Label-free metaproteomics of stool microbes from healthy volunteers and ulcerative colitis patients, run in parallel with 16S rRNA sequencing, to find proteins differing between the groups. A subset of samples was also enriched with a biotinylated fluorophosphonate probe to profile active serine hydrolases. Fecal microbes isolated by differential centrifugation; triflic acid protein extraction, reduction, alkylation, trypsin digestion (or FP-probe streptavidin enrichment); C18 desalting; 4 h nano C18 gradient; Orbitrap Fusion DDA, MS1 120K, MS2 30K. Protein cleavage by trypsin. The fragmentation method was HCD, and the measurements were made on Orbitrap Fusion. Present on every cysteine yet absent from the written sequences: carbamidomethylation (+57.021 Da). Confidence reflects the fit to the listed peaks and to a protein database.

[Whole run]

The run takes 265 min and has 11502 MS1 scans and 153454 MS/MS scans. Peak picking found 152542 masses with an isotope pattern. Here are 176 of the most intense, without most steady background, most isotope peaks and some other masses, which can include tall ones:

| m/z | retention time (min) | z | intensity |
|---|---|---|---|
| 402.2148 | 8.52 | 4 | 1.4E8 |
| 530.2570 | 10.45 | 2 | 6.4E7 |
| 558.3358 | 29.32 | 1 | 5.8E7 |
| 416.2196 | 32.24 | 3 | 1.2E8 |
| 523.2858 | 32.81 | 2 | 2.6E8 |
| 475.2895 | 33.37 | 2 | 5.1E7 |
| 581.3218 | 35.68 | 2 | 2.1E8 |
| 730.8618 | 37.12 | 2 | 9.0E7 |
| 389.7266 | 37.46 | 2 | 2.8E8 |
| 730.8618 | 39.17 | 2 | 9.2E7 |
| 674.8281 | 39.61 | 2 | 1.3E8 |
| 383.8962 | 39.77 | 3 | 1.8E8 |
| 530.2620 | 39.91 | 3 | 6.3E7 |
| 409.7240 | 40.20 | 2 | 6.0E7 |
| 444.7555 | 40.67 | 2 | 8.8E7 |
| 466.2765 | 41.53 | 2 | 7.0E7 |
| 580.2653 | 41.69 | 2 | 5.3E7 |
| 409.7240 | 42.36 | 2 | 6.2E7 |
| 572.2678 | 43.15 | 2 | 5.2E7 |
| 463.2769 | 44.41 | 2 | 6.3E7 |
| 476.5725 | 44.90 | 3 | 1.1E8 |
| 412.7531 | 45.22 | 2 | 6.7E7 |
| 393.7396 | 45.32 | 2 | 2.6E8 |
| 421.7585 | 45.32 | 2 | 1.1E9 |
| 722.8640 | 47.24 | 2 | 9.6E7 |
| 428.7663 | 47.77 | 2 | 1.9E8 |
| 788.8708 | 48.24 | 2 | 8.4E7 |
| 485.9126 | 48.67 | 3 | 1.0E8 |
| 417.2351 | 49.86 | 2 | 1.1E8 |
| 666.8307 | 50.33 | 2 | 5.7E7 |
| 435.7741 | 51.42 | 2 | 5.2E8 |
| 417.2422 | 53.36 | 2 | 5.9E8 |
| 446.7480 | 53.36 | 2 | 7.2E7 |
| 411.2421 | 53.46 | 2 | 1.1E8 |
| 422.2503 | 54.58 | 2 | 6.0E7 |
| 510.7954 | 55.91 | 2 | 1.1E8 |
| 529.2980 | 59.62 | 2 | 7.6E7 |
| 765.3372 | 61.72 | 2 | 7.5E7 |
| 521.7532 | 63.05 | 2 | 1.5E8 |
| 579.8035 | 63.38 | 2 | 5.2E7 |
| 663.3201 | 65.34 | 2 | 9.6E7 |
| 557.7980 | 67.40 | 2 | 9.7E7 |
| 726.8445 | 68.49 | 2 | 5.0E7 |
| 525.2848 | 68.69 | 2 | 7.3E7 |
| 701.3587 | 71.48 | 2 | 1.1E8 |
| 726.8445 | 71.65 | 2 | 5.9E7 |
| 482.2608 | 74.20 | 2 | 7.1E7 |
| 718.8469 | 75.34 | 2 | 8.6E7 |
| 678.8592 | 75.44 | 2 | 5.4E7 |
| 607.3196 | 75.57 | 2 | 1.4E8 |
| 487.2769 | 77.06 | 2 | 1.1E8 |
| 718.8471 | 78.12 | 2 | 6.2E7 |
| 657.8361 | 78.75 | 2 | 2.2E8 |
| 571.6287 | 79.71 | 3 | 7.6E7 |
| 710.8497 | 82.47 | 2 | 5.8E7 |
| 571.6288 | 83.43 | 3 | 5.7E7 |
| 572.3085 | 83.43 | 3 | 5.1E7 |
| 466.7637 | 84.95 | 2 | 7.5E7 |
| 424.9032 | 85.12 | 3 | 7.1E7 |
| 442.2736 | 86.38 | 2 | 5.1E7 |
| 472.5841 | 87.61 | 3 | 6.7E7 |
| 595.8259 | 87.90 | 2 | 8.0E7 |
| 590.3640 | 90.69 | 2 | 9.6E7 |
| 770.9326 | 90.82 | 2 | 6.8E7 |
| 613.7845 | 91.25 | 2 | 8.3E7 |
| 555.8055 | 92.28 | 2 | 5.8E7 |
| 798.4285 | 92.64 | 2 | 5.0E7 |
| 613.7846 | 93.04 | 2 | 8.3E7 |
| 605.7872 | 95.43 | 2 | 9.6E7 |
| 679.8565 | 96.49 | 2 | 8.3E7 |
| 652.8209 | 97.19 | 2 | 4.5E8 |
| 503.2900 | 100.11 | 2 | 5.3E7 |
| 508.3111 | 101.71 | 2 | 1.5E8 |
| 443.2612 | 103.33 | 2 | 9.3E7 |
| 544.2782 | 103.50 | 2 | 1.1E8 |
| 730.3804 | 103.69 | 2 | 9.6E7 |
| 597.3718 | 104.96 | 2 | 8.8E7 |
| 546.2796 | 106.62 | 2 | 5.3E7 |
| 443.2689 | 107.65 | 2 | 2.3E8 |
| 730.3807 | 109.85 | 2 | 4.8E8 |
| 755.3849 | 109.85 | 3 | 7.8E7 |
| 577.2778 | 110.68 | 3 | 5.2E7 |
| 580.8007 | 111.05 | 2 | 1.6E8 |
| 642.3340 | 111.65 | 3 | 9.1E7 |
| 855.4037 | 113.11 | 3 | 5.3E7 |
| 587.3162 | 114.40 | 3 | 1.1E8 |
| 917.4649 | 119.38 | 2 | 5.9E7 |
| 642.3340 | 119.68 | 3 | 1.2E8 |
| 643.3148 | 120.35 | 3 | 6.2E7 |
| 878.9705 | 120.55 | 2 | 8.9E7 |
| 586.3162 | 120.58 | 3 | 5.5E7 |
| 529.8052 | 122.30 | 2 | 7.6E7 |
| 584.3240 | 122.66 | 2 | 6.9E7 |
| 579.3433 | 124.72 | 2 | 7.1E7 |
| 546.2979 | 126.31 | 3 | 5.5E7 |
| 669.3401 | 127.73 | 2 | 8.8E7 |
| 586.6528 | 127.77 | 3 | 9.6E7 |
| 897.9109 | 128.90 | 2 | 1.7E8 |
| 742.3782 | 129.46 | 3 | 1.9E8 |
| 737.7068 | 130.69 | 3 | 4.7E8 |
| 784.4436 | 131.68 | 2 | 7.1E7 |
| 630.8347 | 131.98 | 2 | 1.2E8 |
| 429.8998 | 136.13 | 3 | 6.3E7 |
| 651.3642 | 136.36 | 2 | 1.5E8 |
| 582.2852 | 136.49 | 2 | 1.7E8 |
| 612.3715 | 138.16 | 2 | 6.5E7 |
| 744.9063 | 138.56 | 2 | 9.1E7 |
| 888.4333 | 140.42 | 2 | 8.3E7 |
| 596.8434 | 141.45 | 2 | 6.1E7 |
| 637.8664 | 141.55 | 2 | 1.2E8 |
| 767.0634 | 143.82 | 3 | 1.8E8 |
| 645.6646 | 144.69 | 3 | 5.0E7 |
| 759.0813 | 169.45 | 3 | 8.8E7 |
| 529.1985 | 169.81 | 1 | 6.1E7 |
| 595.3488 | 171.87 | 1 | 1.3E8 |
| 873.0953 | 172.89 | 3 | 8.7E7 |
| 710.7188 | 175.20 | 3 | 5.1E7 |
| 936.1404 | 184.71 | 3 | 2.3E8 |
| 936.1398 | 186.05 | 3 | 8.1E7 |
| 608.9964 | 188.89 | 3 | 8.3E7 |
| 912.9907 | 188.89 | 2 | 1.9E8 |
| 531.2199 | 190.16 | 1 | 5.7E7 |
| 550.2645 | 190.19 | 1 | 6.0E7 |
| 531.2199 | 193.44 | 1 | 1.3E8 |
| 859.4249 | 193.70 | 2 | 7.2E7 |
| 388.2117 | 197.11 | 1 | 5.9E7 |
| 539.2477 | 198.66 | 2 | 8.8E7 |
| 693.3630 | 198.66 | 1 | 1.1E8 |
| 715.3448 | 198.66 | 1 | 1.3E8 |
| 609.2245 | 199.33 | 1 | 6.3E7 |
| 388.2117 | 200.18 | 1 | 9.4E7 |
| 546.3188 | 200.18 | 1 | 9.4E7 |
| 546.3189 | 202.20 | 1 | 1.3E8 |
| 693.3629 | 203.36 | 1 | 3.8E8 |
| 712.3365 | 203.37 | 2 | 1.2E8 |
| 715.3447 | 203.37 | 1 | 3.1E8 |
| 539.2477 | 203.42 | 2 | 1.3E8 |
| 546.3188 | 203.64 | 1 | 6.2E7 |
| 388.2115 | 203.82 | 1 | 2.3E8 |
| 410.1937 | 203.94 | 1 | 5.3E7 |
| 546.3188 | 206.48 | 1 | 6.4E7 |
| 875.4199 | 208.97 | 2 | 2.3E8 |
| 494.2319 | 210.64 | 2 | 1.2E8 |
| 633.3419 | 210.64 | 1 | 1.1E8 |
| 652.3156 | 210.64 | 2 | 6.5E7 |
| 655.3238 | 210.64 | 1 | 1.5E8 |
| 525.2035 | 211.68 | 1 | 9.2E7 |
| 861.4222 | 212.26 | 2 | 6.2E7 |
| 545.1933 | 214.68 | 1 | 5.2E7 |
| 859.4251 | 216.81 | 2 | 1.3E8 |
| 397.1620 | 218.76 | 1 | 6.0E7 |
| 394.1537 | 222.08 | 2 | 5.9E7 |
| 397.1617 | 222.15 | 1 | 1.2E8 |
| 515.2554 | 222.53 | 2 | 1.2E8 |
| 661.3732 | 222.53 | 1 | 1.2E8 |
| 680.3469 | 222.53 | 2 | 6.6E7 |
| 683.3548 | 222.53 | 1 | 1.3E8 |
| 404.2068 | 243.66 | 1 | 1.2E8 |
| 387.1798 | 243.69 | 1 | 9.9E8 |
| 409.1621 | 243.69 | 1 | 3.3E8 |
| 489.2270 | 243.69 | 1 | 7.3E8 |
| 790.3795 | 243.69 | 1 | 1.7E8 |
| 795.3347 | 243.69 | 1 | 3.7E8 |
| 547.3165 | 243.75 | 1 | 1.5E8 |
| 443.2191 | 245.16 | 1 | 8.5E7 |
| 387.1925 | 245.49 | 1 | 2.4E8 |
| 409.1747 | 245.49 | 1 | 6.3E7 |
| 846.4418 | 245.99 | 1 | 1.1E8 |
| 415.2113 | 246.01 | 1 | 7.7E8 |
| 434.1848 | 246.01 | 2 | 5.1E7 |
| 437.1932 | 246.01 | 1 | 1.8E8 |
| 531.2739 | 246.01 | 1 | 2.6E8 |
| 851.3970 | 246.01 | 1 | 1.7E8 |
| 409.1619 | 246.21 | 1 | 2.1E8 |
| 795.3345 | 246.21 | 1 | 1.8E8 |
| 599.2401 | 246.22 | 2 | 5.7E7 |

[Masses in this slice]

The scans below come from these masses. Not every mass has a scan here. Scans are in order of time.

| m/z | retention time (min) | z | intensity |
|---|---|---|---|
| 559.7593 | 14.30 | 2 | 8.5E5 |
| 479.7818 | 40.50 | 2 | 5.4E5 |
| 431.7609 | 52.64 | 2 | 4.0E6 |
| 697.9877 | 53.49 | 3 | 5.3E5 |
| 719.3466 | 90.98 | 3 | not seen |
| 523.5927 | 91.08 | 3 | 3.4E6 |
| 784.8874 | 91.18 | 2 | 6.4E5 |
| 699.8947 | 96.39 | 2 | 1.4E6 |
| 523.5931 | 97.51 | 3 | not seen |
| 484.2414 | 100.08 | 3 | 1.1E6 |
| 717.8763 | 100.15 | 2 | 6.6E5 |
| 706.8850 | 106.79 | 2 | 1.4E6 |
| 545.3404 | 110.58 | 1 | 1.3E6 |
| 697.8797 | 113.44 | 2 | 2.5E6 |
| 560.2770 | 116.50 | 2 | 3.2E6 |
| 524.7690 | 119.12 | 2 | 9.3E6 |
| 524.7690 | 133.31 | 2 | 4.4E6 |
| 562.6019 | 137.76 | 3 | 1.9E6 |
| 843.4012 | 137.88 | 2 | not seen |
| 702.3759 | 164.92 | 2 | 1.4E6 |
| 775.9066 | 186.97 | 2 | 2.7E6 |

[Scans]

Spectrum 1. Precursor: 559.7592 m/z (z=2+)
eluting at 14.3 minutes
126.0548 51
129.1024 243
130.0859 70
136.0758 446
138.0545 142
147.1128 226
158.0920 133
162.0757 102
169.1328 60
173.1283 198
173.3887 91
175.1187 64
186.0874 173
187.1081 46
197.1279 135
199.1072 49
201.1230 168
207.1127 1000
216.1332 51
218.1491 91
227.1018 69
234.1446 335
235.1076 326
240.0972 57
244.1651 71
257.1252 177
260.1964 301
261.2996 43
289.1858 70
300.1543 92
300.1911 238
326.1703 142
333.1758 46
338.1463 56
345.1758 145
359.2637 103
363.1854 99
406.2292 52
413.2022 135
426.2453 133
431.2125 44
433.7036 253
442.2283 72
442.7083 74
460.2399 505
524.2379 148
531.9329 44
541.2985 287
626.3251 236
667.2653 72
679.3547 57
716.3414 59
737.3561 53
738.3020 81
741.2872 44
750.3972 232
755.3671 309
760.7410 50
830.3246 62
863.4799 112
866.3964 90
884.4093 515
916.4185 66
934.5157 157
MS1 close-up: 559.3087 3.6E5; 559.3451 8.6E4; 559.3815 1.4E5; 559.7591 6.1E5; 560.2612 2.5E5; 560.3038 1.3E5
Fragment ions:
147.1128 y1 +K
218.1491 y2 +A
289.1858 y3 +A
426.2453 y4 +H
626.3251 y6 +AE
755.3671 y7 +E
884.4093 y8 +E
442.7083 y8++
524.2379 y9++ +Y
235.1076 b2 +AY
830.3246 b7
129.1024 y1-H2O
130.0859 y1-NH3
201.1230 y2-NH3
737.3561 y7-H2O
866.3964 y8-H2O
433.7036 y8-H2O++
207.1127 a2
338.1463 AEH internal
136.0758 imm. Y
Likeliest peptide: AYEEAEHAAK
Reliability: 99%

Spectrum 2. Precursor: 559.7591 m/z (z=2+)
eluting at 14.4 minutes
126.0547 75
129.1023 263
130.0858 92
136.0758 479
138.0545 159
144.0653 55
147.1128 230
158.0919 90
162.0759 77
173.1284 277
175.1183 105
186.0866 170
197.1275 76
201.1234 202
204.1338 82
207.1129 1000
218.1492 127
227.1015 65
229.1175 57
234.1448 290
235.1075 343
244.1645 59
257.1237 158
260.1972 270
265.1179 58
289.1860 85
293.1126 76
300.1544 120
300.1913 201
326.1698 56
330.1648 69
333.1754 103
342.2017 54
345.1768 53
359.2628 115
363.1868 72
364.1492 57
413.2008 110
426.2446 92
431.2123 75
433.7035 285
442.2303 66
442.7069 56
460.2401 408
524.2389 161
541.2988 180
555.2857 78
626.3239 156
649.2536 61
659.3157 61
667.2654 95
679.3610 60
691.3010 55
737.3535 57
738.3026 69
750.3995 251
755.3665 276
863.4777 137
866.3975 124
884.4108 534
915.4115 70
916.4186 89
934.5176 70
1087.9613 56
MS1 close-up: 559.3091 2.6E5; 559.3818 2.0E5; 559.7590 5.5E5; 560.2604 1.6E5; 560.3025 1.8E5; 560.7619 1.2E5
Same precursor as scan 1 and at about the same time. The peaks in common include scan 1's y2, y3, y4, y6, y7, y8, y8++ and y9++.
Fragment ions:
147.1128 y1 +K
218.1492 y2 +A
289.1860 y3 +A
426.2446 y4 +H
555.2857 y5 +E
626.3239 y6 +A
755.3665 y7 +E
884.4108 y8 +E
442.7069 y8++
524.2389 y9++ +Y
235.1075 b2 +AY
364.1492 b3 +E
129.1023 y1-H2O
130.0858 y1-NH3
201.1234 y2-NH3
737.3535 y7-H2O
866.3975 y8-H2O
433.7035 y8-H2O++
207.1129 a2
265.1179 YE-CO internal
293.1126 YE internal
136.0758 imm. Y
Likeliest peptide: AYEEAEHAAK
Reliability: 99%

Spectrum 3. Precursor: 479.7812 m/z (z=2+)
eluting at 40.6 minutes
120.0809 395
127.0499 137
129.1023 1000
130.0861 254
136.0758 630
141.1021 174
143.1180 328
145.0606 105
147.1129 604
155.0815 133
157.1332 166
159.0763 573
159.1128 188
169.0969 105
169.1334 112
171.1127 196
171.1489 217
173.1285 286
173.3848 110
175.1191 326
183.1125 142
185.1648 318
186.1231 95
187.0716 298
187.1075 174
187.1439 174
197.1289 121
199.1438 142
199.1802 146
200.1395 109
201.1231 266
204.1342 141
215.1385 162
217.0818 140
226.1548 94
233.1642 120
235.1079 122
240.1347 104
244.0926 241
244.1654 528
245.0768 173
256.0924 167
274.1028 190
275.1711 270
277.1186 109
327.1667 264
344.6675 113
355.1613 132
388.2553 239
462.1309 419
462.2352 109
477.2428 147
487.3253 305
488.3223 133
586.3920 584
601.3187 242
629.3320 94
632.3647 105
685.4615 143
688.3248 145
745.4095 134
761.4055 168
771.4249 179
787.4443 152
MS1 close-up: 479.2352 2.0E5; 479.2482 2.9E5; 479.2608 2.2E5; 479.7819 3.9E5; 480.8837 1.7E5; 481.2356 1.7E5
Fragment ions:
147.1129 y1 +K
204.1342 y2 +G
275.1711 y3 +A
388.2553 y4 +I
487.3253 y5 +V
244.1654 y5++
586.3920 y6 +V
685.4615 y7 +V
274.1028 b3 +GDT
129.1023 y1-H2O
130.0861 y1-NH3
186.1231 y2-H2O
187.1075 y2-NH3
256.0924 b3-H2O
355.1613 b4-H2O
145.0606 a2
Likeliest peptide: GDTVVVIAGK
Reliability: 99%

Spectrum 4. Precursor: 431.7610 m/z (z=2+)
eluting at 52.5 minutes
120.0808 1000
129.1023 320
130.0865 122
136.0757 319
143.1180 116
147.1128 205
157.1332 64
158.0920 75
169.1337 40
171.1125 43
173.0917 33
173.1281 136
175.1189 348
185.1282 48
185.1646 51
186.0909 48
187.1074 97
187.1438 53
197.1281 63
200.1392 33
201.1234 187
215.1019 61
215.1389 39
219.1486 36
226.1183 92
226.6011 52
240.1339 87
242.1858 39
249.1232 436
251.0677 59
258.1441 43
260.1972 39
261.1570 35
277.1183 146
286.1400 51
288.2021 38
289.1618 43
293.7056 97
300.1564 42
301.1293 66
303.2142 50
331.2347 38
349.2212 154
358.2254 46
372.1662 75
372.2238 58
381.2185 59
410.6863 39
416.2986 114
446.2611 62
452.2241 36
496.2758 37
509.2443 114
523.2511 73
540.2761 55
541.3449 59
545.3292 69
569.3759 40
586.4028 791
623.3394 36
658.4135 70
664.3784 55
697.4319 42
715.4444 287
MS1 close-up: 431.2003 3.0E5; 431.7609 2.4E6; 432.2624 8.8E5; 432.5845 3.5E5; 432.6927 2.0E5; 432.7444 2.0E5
Fragment ions:
175.1189 y1 +R
303.2142 y2 +K
416.2986 y3 +L
586.4028 y5 +GL
293.7056 y5++
715.4444 y6 +E
358.2254 y6++
277.1183 b2 +FE
158.0920 y1-NH3
569.3759 y5-NH3
697.4319 y6-H2O
349.2212 y6-H2O++
249.1232 a2
143.1180 GL-CO internal
171.1125 GL internal
242.1858 LK internal
300.1564 EGL internal
120.0808 imm. F
Likeliest peptide: FEGLLKR
Reliability: 95%

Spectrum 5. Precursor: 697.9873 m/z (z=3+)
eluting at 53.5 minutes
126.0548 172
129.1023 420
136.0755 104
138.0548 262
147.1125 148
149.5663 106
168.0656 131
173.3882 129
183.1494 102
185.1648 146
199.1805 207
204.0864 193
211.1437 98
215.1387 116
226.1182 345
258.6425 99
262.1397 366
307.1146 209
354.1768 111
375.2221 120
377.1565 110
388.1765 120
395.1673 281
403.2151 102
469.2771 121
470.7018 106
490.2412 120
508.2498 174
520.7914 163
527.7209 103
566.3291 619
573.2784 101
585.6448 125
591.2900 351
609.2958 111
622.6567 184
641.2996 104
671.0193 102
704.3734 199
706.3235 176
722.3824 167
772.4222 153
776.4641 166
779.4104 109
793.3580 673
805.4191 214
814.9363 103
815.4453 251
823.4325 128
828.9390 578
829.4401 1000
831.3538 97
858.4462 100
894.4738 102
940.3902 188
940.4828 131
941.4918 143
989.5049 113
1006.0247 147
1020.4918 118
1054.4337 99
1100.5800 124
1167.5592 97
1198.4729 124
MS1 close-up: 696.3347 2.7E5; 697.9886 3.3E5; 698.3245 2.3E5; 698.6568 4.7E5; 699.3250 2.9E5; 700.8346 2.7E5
Fragment ions: no ion series assigned
Likeliest peptide: no confident match

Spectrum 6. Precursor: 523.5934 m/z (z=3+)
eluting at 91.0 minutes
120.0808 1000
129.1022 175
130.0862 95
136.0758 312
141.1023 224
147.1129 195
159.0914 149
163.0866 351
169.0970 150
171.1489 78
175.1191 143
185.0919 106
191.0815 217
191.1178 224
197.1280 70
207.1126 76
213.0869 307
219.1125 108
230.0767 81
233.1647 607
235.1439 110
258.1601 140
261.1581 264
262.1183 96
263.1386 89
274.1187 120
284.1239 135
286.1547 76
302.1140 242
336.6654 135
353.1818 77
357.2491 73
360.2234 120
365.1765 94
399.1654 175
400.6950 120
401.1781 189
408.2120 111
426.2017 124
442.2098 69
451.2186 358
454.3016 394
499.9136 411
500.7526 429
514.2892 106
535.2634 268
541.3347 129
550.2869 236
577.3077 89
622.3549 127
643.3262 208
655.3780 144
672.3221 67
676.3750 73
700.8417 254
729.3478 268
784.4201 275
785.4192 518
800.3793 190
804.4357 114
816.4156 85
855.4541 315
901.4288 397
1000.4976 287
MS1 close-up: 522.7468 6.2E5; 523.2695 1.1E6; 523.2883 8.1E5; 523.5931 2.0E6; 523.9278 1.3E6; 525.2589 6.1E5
Fragment ions:
175.1191 y1 +R
535.2634 y4 +CIS
672.3221 y5 +H
336.6654 y5++
729.3478 y6 +G
365.1765 y6++
800.3793 y7 +A
400.6950 y7++
901.4288 y8 +T
451.2186 y8++
1000.4976 y9 +V
500.7526 y9++
550.2869 y10++ +V
643.3262 y11++ +W
700.8417 y12++ +D
499.9136 y13+++ +P
169.0970 b2 +AP
284.1239 b3 +D
442.2098 y8-H2O++
141.1023 a2
399.1654 PDW internal
401.1781 DWV internal
159.0914 imm. W
Likeliest peptide: APDWVVTAGHCISR
Reliability: 99%

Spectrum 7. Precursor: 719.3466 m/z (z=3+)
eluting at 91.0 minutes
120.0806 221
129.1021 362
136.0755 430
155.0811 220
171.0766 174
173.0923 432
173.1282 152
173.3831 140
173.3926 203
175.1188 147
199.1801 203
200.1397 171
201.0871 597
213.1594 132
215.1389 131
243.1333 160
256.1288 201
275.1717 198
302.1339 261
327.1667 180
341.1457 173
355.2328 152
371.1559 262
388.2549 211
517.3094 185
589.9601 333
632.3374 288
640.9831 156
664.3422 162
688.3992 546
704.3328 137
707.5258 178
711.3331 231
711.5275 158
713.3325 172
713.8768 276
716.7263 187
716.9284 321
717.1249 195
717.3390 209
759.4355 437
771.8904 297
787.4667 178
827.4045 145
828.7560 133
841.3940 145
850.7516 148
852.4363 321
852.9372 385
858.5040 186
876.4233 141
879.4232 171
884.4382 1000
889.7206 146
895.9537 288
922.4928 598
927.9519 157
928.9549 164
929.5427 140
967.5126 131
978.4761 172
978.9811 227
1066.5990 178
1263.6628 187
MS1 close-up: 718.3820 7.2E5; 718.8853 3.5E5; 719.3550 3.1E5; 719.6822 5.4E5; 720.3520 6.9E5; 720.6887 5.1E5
Fragment ions:
175.1188 y1 +R
688.3992 y6
787.4667 y7 +V
858.5040 y8 +A
929.5427 y9 +A
1066.5990 y10 +H
664.3422 y13++ +GGM[Oxidation]
713.8768 y14++ +V
884.4382 y17++ +PED
927.9519 y18++ +S
978.4761 y19++ +T
201.0871 b2 +AE
302.1339 b3 +T
876.4233 b18++
827.4045 y16-NH3++
852.4363 y17-CH4SO++
895.9537 y18-CH4SO++
371.1559 b4-H2O
173.0923 a2
852.9372 y17-CH4SO++ 13C
978.9811 y19++ 13C
Likeliest peptide: AETSPEDVGGM[Oxidation]HAAVGILTER
Reliability: 99%

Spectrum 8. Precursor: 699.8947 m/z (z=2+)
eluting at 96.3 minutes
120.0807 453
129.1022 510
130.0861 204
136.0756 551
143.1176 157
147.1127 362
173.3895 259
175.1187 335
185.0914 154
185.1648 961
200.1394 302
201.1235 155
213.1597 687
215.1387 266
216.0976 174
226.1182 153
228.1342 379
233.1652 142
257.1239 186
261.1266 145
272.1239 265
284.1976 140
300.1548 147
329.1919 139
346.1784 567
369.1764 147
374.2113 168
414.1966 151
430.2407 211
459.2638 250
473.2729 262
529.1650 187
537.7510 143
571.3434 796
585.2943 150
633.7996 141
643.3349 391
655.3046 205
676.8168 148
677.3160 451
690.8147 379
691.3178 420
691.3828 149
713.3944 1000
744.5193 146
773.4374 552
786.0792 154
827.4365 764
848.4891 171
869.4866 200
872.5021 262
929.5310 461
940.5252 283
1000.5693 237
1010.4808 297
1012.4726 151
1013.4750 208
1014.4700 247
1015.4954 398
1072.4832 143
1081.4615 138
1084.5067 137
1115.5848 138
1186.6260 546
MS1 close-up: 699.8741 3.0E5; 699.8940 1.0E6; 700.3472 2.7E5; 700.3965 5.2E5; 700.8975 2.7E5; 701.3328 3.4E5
Fragment ions:
147.1127 y1 +K
571.3434 y5
773.4374 y7 +TT
872.5021 y8 +V
929.5310 y9 +G
1000.5693 y10 +A
1115.5848 y11 +D
1186.6260 y12 +A
213.1597 b2 +VL
284.1976 b3 +A
129.1022 y1-H2O
130.0861 y1-NH3
185.1648 a2
691.3828 prec-NH3++
228.1342 AGV internal
300.1548 LAD internal
Likeliest peptide: VLADAGVTTPVDLK
Reliability: 99%

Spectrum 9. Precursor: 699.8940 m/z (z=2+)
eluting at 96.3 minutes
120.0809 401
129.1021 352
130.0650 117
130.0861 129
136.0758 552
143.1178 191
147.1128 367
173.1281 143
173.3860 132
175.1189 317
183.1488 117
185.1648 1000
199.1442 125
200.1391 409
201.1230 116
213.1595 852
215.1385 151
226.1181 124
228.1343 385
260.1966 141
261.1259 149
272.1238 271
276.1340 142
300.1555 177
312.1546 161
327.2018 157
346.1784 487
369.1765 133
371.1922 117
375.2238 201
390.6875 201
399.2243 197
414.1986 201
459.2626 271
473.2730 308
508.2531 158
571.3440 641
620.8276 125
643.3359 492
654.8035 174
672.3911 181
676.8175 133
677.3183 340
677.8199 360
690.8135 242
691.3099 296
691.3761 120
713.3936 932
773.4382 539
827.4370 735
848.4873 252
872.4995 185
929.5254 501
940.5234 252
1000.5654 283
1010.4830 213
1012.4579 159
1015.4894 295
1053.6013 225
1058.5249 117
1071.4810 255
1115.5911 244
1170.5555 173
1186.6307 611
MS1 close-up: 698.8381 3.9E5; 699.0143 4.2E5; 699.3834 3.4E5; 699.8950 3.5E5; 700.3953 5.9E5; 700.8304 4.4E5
Same precursor as scan 8 and at about the same time. The peaks in common include that scan's y1, y5, y7, y8, y9, y10, y11 and y12.
Fragment ions:
147.1128 y1 +K
260.1966 y2 +L
375.2238 y3 +D
571.3440 y5 +PV
672.3911 y6 +T
773.4382 y7 +T
872.4995 y8 +V
929.5254 y9 +G
1000.5654 y10 +A
1115.5911 y11 +D
1186.6307 y12 +A
213.1595 b2 +VL
399.2243 b4 +AD
129.1021 y1-H2O
130.0861 y1-NH3
185.1648 a2
691.3761 prec-NH3++
228.1343 AGV internal
300.1555 LAD internal
312.1546 PVD internal
371.1922 LADA internal
Likeliest peptide: VLADAGVTTPVDLK
Reliability: 99%

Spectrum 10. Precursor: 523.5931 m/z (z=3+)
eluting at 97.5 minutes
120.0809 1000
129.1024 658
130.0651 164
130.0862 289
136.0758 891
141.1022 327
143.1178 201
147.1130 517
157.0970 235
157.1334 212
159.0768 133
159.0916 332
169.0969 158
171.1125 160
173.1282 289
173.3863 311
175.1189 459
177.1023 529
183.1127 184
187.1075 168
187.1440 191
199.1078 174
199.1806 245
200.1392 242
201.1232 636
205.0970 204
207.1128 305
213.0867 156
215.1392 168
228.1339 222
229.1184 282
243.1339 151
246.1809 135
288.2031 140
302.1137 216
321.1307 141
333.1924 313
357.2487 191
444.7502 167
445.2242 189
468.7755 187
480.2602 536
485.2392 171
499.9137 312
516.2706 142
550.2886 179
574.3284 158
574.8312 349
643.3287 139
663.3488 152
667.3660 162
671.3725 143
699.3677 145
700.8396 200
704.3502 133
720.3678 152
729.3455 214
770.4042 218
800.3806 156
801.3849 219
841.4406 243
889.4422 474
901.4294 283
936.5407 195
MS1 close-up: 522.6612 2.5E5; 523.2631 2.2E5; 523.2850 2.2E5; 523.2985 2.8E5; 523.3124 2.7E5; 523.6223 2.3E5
Same precursor as scan 6, but 7 min later. Shared peaks include scan 6's y1, y6, y7, y8, y10++, y11++, y12++ and y13+++.
Fragment ions:
175.1189 y1 +R
729.3455 y6
800.3806 y7 +A
901.4294 y8 +T
550.2886 y10++ +VV
643.3287 y11++ +W
700.8396 y12++ +D
499.9137 y13+++ +P
169.0969 b2 +AP
141.1022 a2
159.0916 imm. W
Likeliest peptide: APDWVVTAGHCISR
Reliability: 90%

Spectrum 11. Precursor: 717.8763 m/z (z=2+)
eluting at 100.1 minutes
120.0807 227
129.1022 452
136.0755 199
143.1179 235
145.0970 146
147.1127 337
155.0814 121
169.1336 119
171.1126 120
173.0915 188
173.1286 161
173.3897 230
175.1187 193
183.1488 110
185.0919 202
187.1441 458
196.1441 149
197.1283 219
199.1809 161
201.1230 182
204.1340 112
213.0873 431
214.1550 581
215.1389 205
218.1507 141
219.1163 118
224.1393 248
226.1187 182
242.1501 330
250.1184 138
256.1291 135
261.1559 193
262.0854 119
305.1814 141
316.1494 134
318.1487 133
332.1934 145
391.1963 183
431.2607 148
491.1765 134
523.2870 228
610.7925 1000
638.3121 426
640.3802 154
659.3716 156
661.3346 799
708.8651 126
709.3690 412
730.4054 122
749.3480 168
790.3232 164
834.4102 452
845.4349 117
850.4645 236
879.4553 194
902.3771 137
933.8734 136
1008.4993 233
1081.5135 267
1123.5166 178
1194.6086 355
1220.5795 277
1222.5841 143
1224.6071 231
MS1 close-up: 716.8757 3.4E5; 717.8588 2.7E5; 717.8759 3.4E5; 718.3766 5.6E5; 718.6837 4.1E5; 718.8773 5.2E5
Fragment ions:
147.1127 y1 +K
204.1340 y2 +G
305.1814 y3 +T
850.4645 y8
1224.6071 y12
661.3346 y13++ +P
129.1022 y1-H2O
183.1488 a2
708.8651 prec-H2O++
709.3690 prec-NH3++
Likeliest peptide: LPSDATPVLDVTGK with a sodium ion in place of a proton (+21.982 Da); the site is not settled
Reliability: 40%

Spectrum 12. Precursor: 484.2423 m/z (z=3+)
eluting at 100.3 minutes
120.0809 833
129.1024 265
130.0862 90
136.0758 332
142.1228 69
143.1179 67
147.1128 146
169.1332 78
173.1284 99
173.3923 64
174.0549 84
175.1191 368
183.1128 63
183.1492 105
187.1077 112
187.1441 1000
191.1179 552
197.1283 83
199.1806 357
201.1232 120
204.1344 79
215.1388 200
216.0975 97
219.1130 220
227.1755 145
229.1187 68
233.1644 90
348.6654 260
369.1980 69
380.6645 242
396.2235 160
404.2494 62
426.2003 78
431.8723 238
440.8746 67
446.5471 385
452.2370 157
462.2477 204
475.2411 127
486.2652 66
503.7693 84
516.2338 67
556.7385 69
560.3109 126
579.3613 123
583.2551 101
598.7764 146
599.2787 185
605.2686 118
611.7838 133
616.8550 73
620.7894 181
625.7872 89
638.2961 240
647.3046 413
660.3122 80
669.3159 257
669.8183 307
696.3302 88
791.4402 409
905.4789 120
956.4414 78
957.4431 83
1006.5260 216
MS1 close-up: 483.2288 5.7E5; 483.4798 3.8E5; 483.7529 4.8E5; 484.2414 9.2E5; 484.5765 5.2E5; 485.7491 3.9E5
Fragment ions:
147.1128 y1 +K
204.1344 y2 +G
404.2494 y4 +VT
620.7894 y12++
669.3159 y13++ +P
446.5471 y13+++
129.1024 y1-H2O
130.0862 y1-NH3
187.1077 y2-NH3
475.2411 y9-H2O++
611.7838 y12-H2O++
660.3122 y13-H2O++
183.1492 a2
669.8183 y13++ 13C
Likeliest peptide: LPSDATPVLDVTGK plus a calcium ion in place of two protons (+37.947 Da), site not determined
Reliability: 40%

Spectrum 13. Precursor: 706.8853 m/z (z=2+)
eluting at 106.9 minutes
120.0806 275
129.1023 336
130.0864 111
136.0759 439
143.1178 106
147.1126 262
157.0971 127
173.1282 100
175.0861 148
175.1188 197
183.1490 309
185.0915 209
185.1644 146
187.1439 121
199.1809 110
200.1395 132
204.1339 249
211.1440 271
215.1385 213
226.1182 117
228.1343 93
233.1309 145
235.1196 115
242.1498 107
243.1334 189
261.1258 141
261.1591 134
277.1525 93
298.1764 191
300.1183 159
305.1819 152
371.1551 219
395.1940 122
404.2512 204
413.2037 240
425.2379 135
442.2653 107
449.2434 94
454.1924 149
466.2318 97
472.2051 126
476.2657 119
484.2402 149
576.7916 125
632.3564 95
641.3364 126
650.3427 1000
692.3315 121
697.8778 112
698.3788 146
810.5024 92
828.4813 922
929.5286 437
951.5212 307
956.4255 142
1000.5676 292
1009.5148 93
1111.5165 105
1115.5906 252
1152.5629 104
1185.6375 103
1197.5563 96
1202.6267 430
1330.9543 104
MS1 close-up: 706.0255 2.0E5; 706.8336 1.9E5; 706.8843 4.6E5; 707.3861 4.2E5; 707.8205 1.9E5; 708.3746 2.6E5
Fragment ions:
147.1126 y1 +K
204.1339 y2 +G
305.1819 y3 +T
404.2512 y4 +V
632.3564 y6 +LD
828.4813 y8 +PV
929.5286 y9 +T
1000.5676 y10 +A
1115.5906 y11 +D
1202.6267 y12 +S
650.3427 y13++ +P
211.1440 b2 +LP
298.1764 b3 +S
413.2037 b4 +D
484.2402 b5 +A
1009.5148 b10
129.1023 y1-H2O
130.0864 y1-NH3
641.3364 y13-H2O++
395.1940 b4-H2O
466.2318 b5-H2O
183.1490 a2
697.8778 prec-H2O++
157.0971 PS-CO internal
185.0915 PS internal
300.1183 PSD internal
371.1551 PSDA internal
425.2379 PVLD internal
472.2051 PSDAT internal
698.3788 prec-H2O++ 13C
Likeliest peptide: LPSDATPVLDVTGK
Reliability: 99%

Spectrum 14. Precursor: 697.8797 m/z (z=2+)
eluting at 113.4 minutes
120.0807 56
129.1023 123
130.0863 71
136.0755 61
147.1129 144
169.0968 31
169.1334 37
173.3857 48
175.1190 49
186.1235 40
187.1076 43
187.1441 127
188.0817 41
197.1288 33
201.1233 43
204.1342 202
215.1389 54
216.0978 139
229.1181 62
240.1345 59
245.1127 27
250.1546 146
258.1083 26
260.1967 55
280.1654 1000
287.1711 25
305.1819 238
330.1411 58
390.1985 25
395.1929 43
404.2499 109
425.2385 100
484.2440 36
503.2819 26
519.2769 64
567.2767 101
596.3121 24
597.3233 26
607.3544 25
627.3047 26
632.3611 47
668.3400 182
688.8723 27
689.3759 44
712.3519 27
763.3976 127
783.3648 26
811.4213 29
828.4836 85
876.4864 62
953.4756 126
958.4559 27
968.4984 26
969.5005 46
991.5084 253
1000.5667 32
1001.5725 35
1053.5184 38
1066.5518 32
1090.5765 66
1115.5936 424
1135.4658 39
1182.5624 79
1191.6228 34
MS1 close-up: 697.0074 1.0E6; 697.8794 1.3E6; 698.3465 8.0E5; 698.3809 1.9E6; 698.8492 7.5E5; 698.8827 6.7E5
Relative to scan 13, this peptide measures about 18.01 Da lighter. The peaks in common include scan 13's y1, y2, y3, y4, y6, y8 and y10. Shifted by that mass: that scan's b4 to 395.1929, b10 to 991.5084.
Fragment ions:
147.1129 y1 +K
204.1342 y2 +G
305.1819 y3 +T
404.2499 y4 +V
519.2769 y5 +D
632.3611 y6 +L
828.4836 y8 +PV
1000.5667 y10 +AT
395.1929 b4
567.2767 b6 +AT
763.3976 b8 +PV
876.4864 b9 +L
991.5084 b10 +D
1090.5765 b11 +V
1191.6228 b12 +T
129.1023 y1-H2O
130.0863 y1-NH3
186.1235 y2-H2O
187.1076 y2-NH3
287.1711 y3-H2O
280.1654 b3-H2O
688.8723 prec-H2O++
169.1334 PV-CO internal
197.1288 PV internal
201.1233 VT internal
229.1181 LD internal
425.2385 PVLD internal
689.3759 prec-H2O++ 13C
1001.5725 y10 13C
Likeliest peptide: LPSD[Dehydrated]ATPVLDVTGK
Reliability: 60%
Close rivals: LPS[Dehydrated]DATPVLDVTGK 25%
Localization is not certain.

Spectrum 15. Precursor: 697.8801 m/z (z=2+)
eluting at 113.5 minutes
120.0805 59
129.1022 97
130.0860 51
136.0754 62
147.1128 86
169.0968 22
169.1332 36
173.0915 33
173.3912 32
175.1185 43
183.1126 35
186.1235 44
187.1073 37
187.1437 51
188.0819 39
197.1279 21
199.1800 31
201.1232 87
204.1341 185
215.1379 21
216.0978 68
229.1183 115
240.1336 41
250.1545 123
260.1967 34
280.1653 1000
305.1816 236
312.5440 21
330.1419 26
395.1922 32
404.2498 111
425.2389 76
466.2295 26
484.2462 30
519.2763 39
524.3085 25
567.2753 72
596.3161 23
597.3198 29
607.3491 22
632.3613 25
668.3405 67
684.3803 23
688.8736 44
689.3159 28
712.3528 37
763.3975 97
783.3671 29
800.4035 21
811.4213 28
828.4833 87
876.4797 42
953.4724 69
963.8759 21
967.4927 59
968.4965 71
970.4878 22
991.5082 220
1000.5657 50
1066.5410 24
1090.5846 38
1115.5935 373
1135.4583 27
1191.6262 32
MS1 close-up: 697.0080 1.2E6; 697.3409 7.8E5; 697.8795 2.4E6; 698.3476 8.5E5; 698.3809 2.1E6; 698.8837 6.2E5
Compared with scan 13, the neutral mass is about 18.01 Da lighter. Shared peaks include that scan's y1, y2, y3, y4, y6, y8 and y10. Shifted by that mass: scan 13's b4 to 395.1922, b5 to 466.2295, b10 to 991.5082.
Fragment ions:
147.1128 y1 +K
204.1341 y2 +G
305.1816 y3 +T
404.2498 y4 +V
519.2763 y5 +D
632.3613 y6 +L
828.4833 y8 +PV
1000.5657 y10 +AT
395.1922 b4
466.2295 b5 +A
567.2753 b6 +T
763.3975 b8 +PV
876.4797 b9 +L
991.5082 b10 +D
1090.5846 b11 +V
1191.6262 b12 +T
129.1022 y1-H2O
130.0860 y1-NH3
186.1235 y2-H2O
187.1073 y2-NH3
280.1653 b3-H2O
688.8736 prec-H2O++
169.1332 PV-CO internal
173.0915 AT internal
183.1126 VT-H2O internal
197.1279 PV internal
201.1232 VT internal
229.1183 LD internal
425.2389 PVLD internal
524.3085 PVLDV internal
Likeliest peptide: LPSD[Dehydrated]ATPVLDVTGK
Reliability: 60%
Close rivals: LPS[Dehydrated]DATPVLDVTGK 25%
Localization is not certain.

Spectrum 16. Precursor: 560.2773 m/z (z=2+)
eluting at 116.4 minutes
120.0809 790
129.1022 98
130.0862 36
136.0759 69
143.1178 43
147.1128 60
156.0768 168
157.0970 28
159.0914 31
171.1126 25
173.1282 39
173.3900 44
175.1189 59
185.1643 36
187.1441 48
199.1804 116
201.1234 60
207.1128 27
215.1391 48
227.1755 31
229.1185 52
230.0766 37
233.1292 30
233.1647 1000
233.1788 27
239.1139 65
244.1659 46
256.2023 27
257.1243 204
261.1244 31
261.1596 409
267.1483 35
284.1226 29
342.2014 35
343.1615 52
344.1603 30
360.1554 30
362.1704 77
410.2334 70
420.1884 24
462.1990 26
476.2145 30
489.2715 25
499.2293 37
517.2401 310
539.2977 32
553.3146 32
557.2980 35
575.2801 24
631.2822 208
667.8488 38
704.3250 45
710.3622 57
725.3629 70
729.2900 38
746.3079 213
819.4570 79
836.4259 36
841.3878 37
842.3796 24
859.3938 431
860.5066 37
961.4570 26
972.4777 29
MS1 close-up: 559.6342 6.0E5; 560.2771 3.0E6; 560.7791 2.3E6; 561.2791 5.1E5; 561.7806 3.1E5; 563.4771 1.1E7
Fragment ions:
156.0768 y1 +H
257.1243 y2 +T
420.1884 y3 +Y
517.2401 y4 +P
631.2822 y5 +N
746.3079 y6 +D
859.3938 y7 +L
972.4777 y8 +L
261.1596 b2 +FL
489.2715 b4 +LD
239.1139 y2-H2O
499.2293 y4-H2O
729.2900 y6-NH3
841.3878 y7-H2O
233.1647 a2
199.1804 LL-CO internal
201.1234 LD-CO internal
227.1755 LL internal
229.1185 LD internal
230.0766 DN internal
233.1292 PY-CO internal
261.1244 PY internal
342.2014 LLD internal
343.1615 LDN internal
344.1603 PYT-H2O internal
362.1704 PYT internal
476.2145 NPYT internal
120.0809 imm. F
136.0759 imm. Y
Likeliest peptide: FLLDNPYTH
Reliability: 99%

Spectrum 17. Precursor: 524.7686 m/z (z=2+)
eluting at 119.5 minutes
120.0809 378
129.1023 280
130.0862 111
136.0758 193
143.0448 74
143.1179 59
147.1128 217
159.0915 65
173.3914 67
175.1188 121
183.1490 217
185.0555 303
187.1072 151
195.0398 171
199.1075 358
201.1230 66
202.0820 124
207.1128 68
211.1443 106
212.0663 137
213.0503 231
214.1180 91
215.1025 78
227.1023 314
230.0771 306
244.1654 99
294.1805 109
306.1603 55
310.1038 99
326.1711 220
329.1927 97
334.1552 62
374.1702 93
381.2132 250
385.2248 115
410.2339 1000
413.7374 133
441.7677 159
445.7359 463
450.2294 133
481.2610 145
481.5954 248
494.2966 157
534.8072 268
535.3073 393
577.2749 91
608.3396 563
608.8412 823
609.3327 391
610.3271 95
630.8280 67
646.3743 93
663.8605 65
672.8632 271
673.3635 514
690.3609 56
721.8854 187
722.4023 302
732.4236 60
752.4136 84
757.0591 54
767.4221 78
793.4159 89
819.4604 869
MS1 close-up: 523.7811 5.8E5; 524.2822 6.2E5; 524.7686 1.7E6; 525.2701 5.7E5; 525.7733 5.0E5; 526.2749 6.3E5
Fragment ions:
147.1128 y1 +K
294.1805 y2 +F
381.2132 y3 +S
494.2966 y4 +I
722.4023 y6 +LD
819.4604 y7 +P
410.2339 y7++
230.0771 b2 +DN
129.1023 y1-H2O
130.0862 y1-NH3
212.0663 b2-H2O
213.0503 b2-NH3
310.1038 b3-NH3
202.0820 a2
326.1711 PLD internal
120.0809 imm. F
Likeliest peptide: DNPLDISFK
Reliability: 60%
Close rivals: DNPLEVSFK 35%
Another sequence also explains some of the peaks.

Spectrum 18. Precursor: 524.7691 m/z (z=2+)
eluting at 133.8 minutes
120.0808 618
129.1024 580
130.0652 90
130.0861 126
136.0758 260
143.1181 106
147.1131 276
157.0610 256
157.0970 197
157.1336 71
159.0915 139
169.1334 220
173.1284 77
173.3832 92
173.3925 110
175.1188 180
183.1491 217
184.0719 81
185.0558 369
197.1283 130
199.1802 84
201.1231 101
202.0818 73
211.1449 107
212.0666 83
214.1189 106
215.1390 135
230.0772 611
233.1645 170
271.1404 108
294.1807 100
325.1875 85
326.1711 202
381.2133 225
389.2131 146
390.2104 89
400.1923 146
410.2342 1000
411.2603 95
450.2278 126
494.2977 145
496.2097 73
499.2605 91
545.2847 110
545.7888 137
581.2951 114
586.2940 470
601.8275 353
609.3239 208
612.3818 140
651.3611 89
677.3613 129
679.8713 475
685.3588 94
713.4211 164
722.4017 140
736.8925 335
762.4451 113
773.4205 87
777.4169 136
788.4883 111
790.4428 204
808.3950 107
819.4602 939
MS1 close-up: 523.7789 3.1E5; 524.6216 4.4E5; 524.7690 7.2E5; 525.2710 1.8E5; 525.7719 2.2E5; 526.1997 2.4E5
Fragment ions:
147.1131 y1 +K
294.1807 y2 +F
381.2133 y3 +S
494.2977 y4 +I
609.3239 y5 +D
722.4017 y6 +L
819.4602 y7 +P
410.2342 y7++
230.0772 b2 +DN
129.1024 y1-H2O
130.0861 y1-NH3
212.0666 b2-H2O
202.0818 a2
325.1875 NPL internal
326.1711 PLD internal
120.0808 imm. F
Likeliest peptide: DNPLDISFK
Reliability: 60%
Close rivals: DNPLEVSFK 35%
Another sequence also explains some of the peaks.

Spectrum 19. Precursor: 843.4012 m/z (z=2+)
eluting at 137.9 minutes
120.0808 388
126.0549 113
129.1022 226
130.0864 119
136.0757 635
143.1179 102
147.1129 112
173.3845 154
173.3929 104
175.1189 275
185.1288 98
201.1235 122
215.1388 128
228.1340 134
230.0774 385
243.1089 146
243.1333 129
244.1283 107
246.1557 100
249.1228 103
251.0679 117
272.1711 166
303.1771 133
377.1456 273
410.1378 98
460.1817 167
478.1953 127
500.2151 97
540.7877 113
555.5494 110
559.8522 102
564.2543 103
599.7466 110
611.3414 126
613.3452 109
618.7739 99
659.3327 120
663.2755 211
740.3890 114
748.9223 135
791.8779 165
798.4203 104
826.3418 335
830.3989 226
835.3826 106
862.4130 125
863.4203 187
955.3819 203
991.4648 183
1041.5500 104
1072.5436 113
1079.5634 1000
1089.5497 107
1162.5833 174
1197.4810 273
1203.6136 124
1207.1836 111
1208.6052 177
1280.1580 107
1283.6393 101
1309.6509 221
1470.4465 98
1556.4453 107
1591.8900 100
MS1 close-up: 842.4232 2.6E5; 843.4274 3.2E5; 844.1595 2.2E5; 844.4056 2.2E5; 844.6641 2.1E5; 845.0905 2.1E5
Fragment ions:
175.1189 y1 +R
611.3414 y4 +HWI
740.3890 y5 +E
1079.5634 y8 +PEI
1208.6052 y9 +E
1309.6509 y10 +T
230.0774 b2 +ND
377.1456 b3 +F
478.1953 b4 +T
460.1817 b4-H2O
120.0808 imm. F
Likeliest peptide: NDFTEPEIEHWIR
Reliability: 99%

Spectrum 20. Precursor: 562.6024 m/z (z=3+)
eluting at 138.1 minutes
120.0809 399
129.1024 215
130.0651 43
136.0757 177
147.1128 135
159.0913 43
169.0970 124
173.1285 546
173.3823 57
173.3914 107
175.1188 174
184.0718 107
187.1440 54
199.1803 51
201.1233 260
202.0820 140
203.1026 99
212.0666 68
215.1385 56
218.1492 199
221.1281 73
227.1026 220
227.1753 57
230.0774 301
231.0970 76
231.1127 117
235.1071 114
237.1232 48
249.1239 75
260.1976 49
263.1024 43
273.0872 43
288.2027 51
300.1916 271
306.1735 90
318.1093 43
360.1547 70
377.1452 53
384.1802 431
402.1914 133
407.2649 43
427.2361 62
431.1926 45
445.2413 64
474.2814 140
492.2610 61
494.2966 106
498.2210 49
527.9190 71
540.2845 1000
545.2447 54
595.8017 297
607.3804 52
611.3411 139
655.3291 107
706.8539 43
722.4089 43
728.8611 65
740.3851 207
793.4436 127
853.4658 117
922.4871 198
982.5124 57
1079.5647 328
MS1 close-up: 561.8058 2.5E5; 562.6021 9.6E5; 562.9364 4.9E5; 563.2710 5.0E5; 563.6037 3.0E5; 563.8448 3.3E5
The same neutral mass as scan 19, at another charge and at about the same time. The peaks in common include that scan's b2, b3, y1, y4, y5 and y8.
Fragment ions:
175.1188 y1 +R
288.2027 y2 +I
474.2814 y3 +W
611.3411 y4 +H
306.1735 y4++
740.3851 y5 +E
853.4658 y6 +I
427.2361 y6++
982.5124 y7 +E
1079.5647 y8 +P
540.2845 y8++
655.3291 y10++ +TE
728.8611 y11++ +F
230.0774 b2 +ND
377.1452 b3 +F
595.8017 y9-H2O++
212.0666 b2-H2O
202.0820 a2
203.1026 TE-CO internal
221.1281 FT-CO internal
227.1026 EP internal
231.0970 TE internal
231.1127 FT-H2O internal
235.1071 DF-CO internal
249.1239 FT internal
263.1024 DF internal
120.0809 imm. F
159.0913 imm. W
Likeliest peptide: NDFTEPEIEHWIR
Reliability: 99%

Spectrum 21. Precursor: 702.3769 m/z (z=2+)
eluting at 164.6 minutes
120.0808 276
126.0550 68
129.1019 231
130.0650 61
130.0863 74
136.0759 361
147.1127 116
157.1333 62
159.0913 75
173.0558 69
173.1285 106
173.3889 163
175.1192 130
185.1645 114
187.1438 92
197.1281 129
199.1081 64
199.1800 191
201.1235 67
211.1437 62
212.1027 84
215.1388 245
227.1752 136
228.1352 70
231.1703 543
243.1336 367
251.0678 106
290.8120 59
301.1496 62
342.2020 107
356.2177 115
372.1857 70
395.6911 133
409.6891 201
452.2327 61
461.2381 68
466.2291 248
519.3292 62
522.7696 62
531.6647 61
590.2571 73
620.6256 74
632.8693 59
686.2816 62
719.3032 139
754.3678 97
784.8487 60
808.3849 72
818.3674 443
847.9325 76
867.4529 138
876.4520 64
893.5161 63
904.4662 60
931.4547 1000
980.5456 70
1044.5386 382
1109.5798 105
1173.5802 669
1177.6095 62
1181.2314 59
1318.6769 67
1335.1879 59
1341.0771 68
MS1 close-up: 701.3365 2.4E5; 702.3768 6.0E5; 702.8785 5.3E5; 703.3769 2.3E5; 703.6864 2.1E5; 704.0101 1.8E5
Fragment ions:
231.1703 y2 +LV
301.1496 b3 +KGD
372.1857 b4 +A
590.2571 b6 +AM[Oxidation]
719.3032 b7 +E
818.3674 b8 +V
409.6891 b8++
931.4547 b9 +L
466.2291 b9++
1044.5386 b10 +I
522.7696 b10++
1173.5802 b11 +E
342.2020 y3-H2O
754.3678 b8-CH4SO
867.4529 b9-CH4SO
1109.5798 b11-CH4SO
173.0558 GD internal
199.1800 LI-CO internal
215.1388 IE-CO internal
227.1752 LI internal
243.1336 IE internal
356.2177 LIE internal
Likeliest peptide: KGDAAM[Oxidation]EVLIELV
Reliability: 99%

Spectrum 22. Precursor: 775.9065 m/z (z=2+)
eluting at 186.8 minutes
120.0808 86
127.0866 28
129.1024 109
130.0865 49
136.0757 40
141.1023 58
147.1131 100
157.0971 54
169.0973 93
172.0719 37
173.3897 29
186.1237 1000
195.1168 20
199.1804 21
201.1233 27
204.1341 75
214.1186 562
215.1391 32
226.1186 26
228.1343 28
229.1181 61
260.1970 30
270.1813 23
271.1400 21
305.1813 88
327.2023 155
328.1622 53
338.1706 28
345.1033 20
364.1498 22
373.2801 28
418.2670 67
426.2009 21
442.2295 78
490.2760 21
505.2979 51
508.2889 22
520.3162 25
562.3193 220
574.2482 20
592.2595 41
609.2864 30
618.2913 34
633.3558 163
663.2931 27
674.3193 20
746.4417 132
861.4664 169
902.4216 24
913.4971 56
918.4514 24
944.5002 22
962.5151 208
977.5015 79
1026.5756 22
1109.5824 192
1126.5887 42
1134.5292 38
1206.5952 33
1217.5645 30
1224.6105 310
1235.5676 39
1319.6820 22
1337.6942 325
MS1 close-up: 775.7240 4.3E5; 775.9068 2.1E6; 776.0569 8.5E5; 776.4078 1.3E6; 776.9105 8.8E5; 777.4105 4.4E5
Fragment ions:
147.1131 y1 +K
204.1341 y2 +G
305.1813 y3 +T
418.2670 y4 +L
505.2979 y5 +S
562.3193 y6 +G
633.3558 y7 +A
746.4417 y8 +L
861.4664 y9 +D
962.5151 y10 +T
1109.5824 y11 +F
1224.6105 y12 +D
1337.6942 y13 +L
214.1186 b2 +NV
327.2023 b3 +L
442.2295 b4 +D
918.4514 b8
129.1024 y1-H2O
130.0865 y1-NH3
944.5002 y10-H2O
1206.5952 y12-H2O
1319.6820 y13-H2O
186.1237 a2
201.1233 SL internal
215.1391 LT internal
229.1181 LD internal
364.1498 DFT internal
120.0808 imm. F
Likeliest peptide: NVLDFTDLAGSLTGK
Reliability: 99%

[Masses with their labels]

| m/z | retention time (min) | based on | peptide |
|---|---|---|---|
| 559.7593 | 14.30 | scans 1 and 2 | AYEEAEHAAK |
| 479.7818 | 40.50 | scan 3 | GDTVVVIAGK |
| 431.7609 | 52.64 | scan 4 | FEGLLKR |
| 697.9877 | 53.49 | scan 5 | unknown |
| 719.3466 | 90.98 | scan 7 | AETSPEDVGGM[Oxidation]HAAVGILTER |
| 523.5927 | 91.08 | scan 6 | APDWVVTAGHCISR |
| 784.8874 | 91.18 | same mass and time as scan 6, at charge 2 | APDWVVTAGHCISR |
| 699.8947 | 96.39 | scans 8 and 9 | VLADAGVTTPVDLK |
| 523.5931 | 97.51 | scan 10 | APDWVVTAGHCISR |
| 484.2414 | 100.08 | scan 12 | LPSDATPVLDVTGK with a calcium ion in place of two protons (+37.947 Da) (unlocalised) (only a guess) |
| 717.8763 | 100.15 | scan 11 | LPSDATPVLDVTGK with a sodium ion in place of a proton (+21.982 Da) (unlocalised) (only a guess) |
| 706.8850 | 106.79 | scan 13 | LPSDATPVLDVTGK |
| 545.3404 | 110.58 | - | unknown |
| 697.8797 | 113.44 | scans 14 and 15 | LPSD[Dehydrated]ATPVLDVTGK (site uncertain) |
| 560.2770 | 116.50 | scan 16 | FLLDNPYTH |
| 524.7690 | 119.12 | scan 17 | DNPLDISFK (uncertain) |
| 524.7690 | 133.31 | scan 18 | DNPLDISFK (uncertain) |
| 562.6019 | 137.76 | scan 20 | NDFTEPEIEHWIR |
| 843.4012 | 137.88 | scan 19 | NDFTEPEIEHWIR |
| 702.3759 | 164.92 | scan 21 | KGDAAM[Oxidation]EVLIELV |
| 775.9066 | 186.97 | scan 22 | NVLDFTDLAGSLTGK |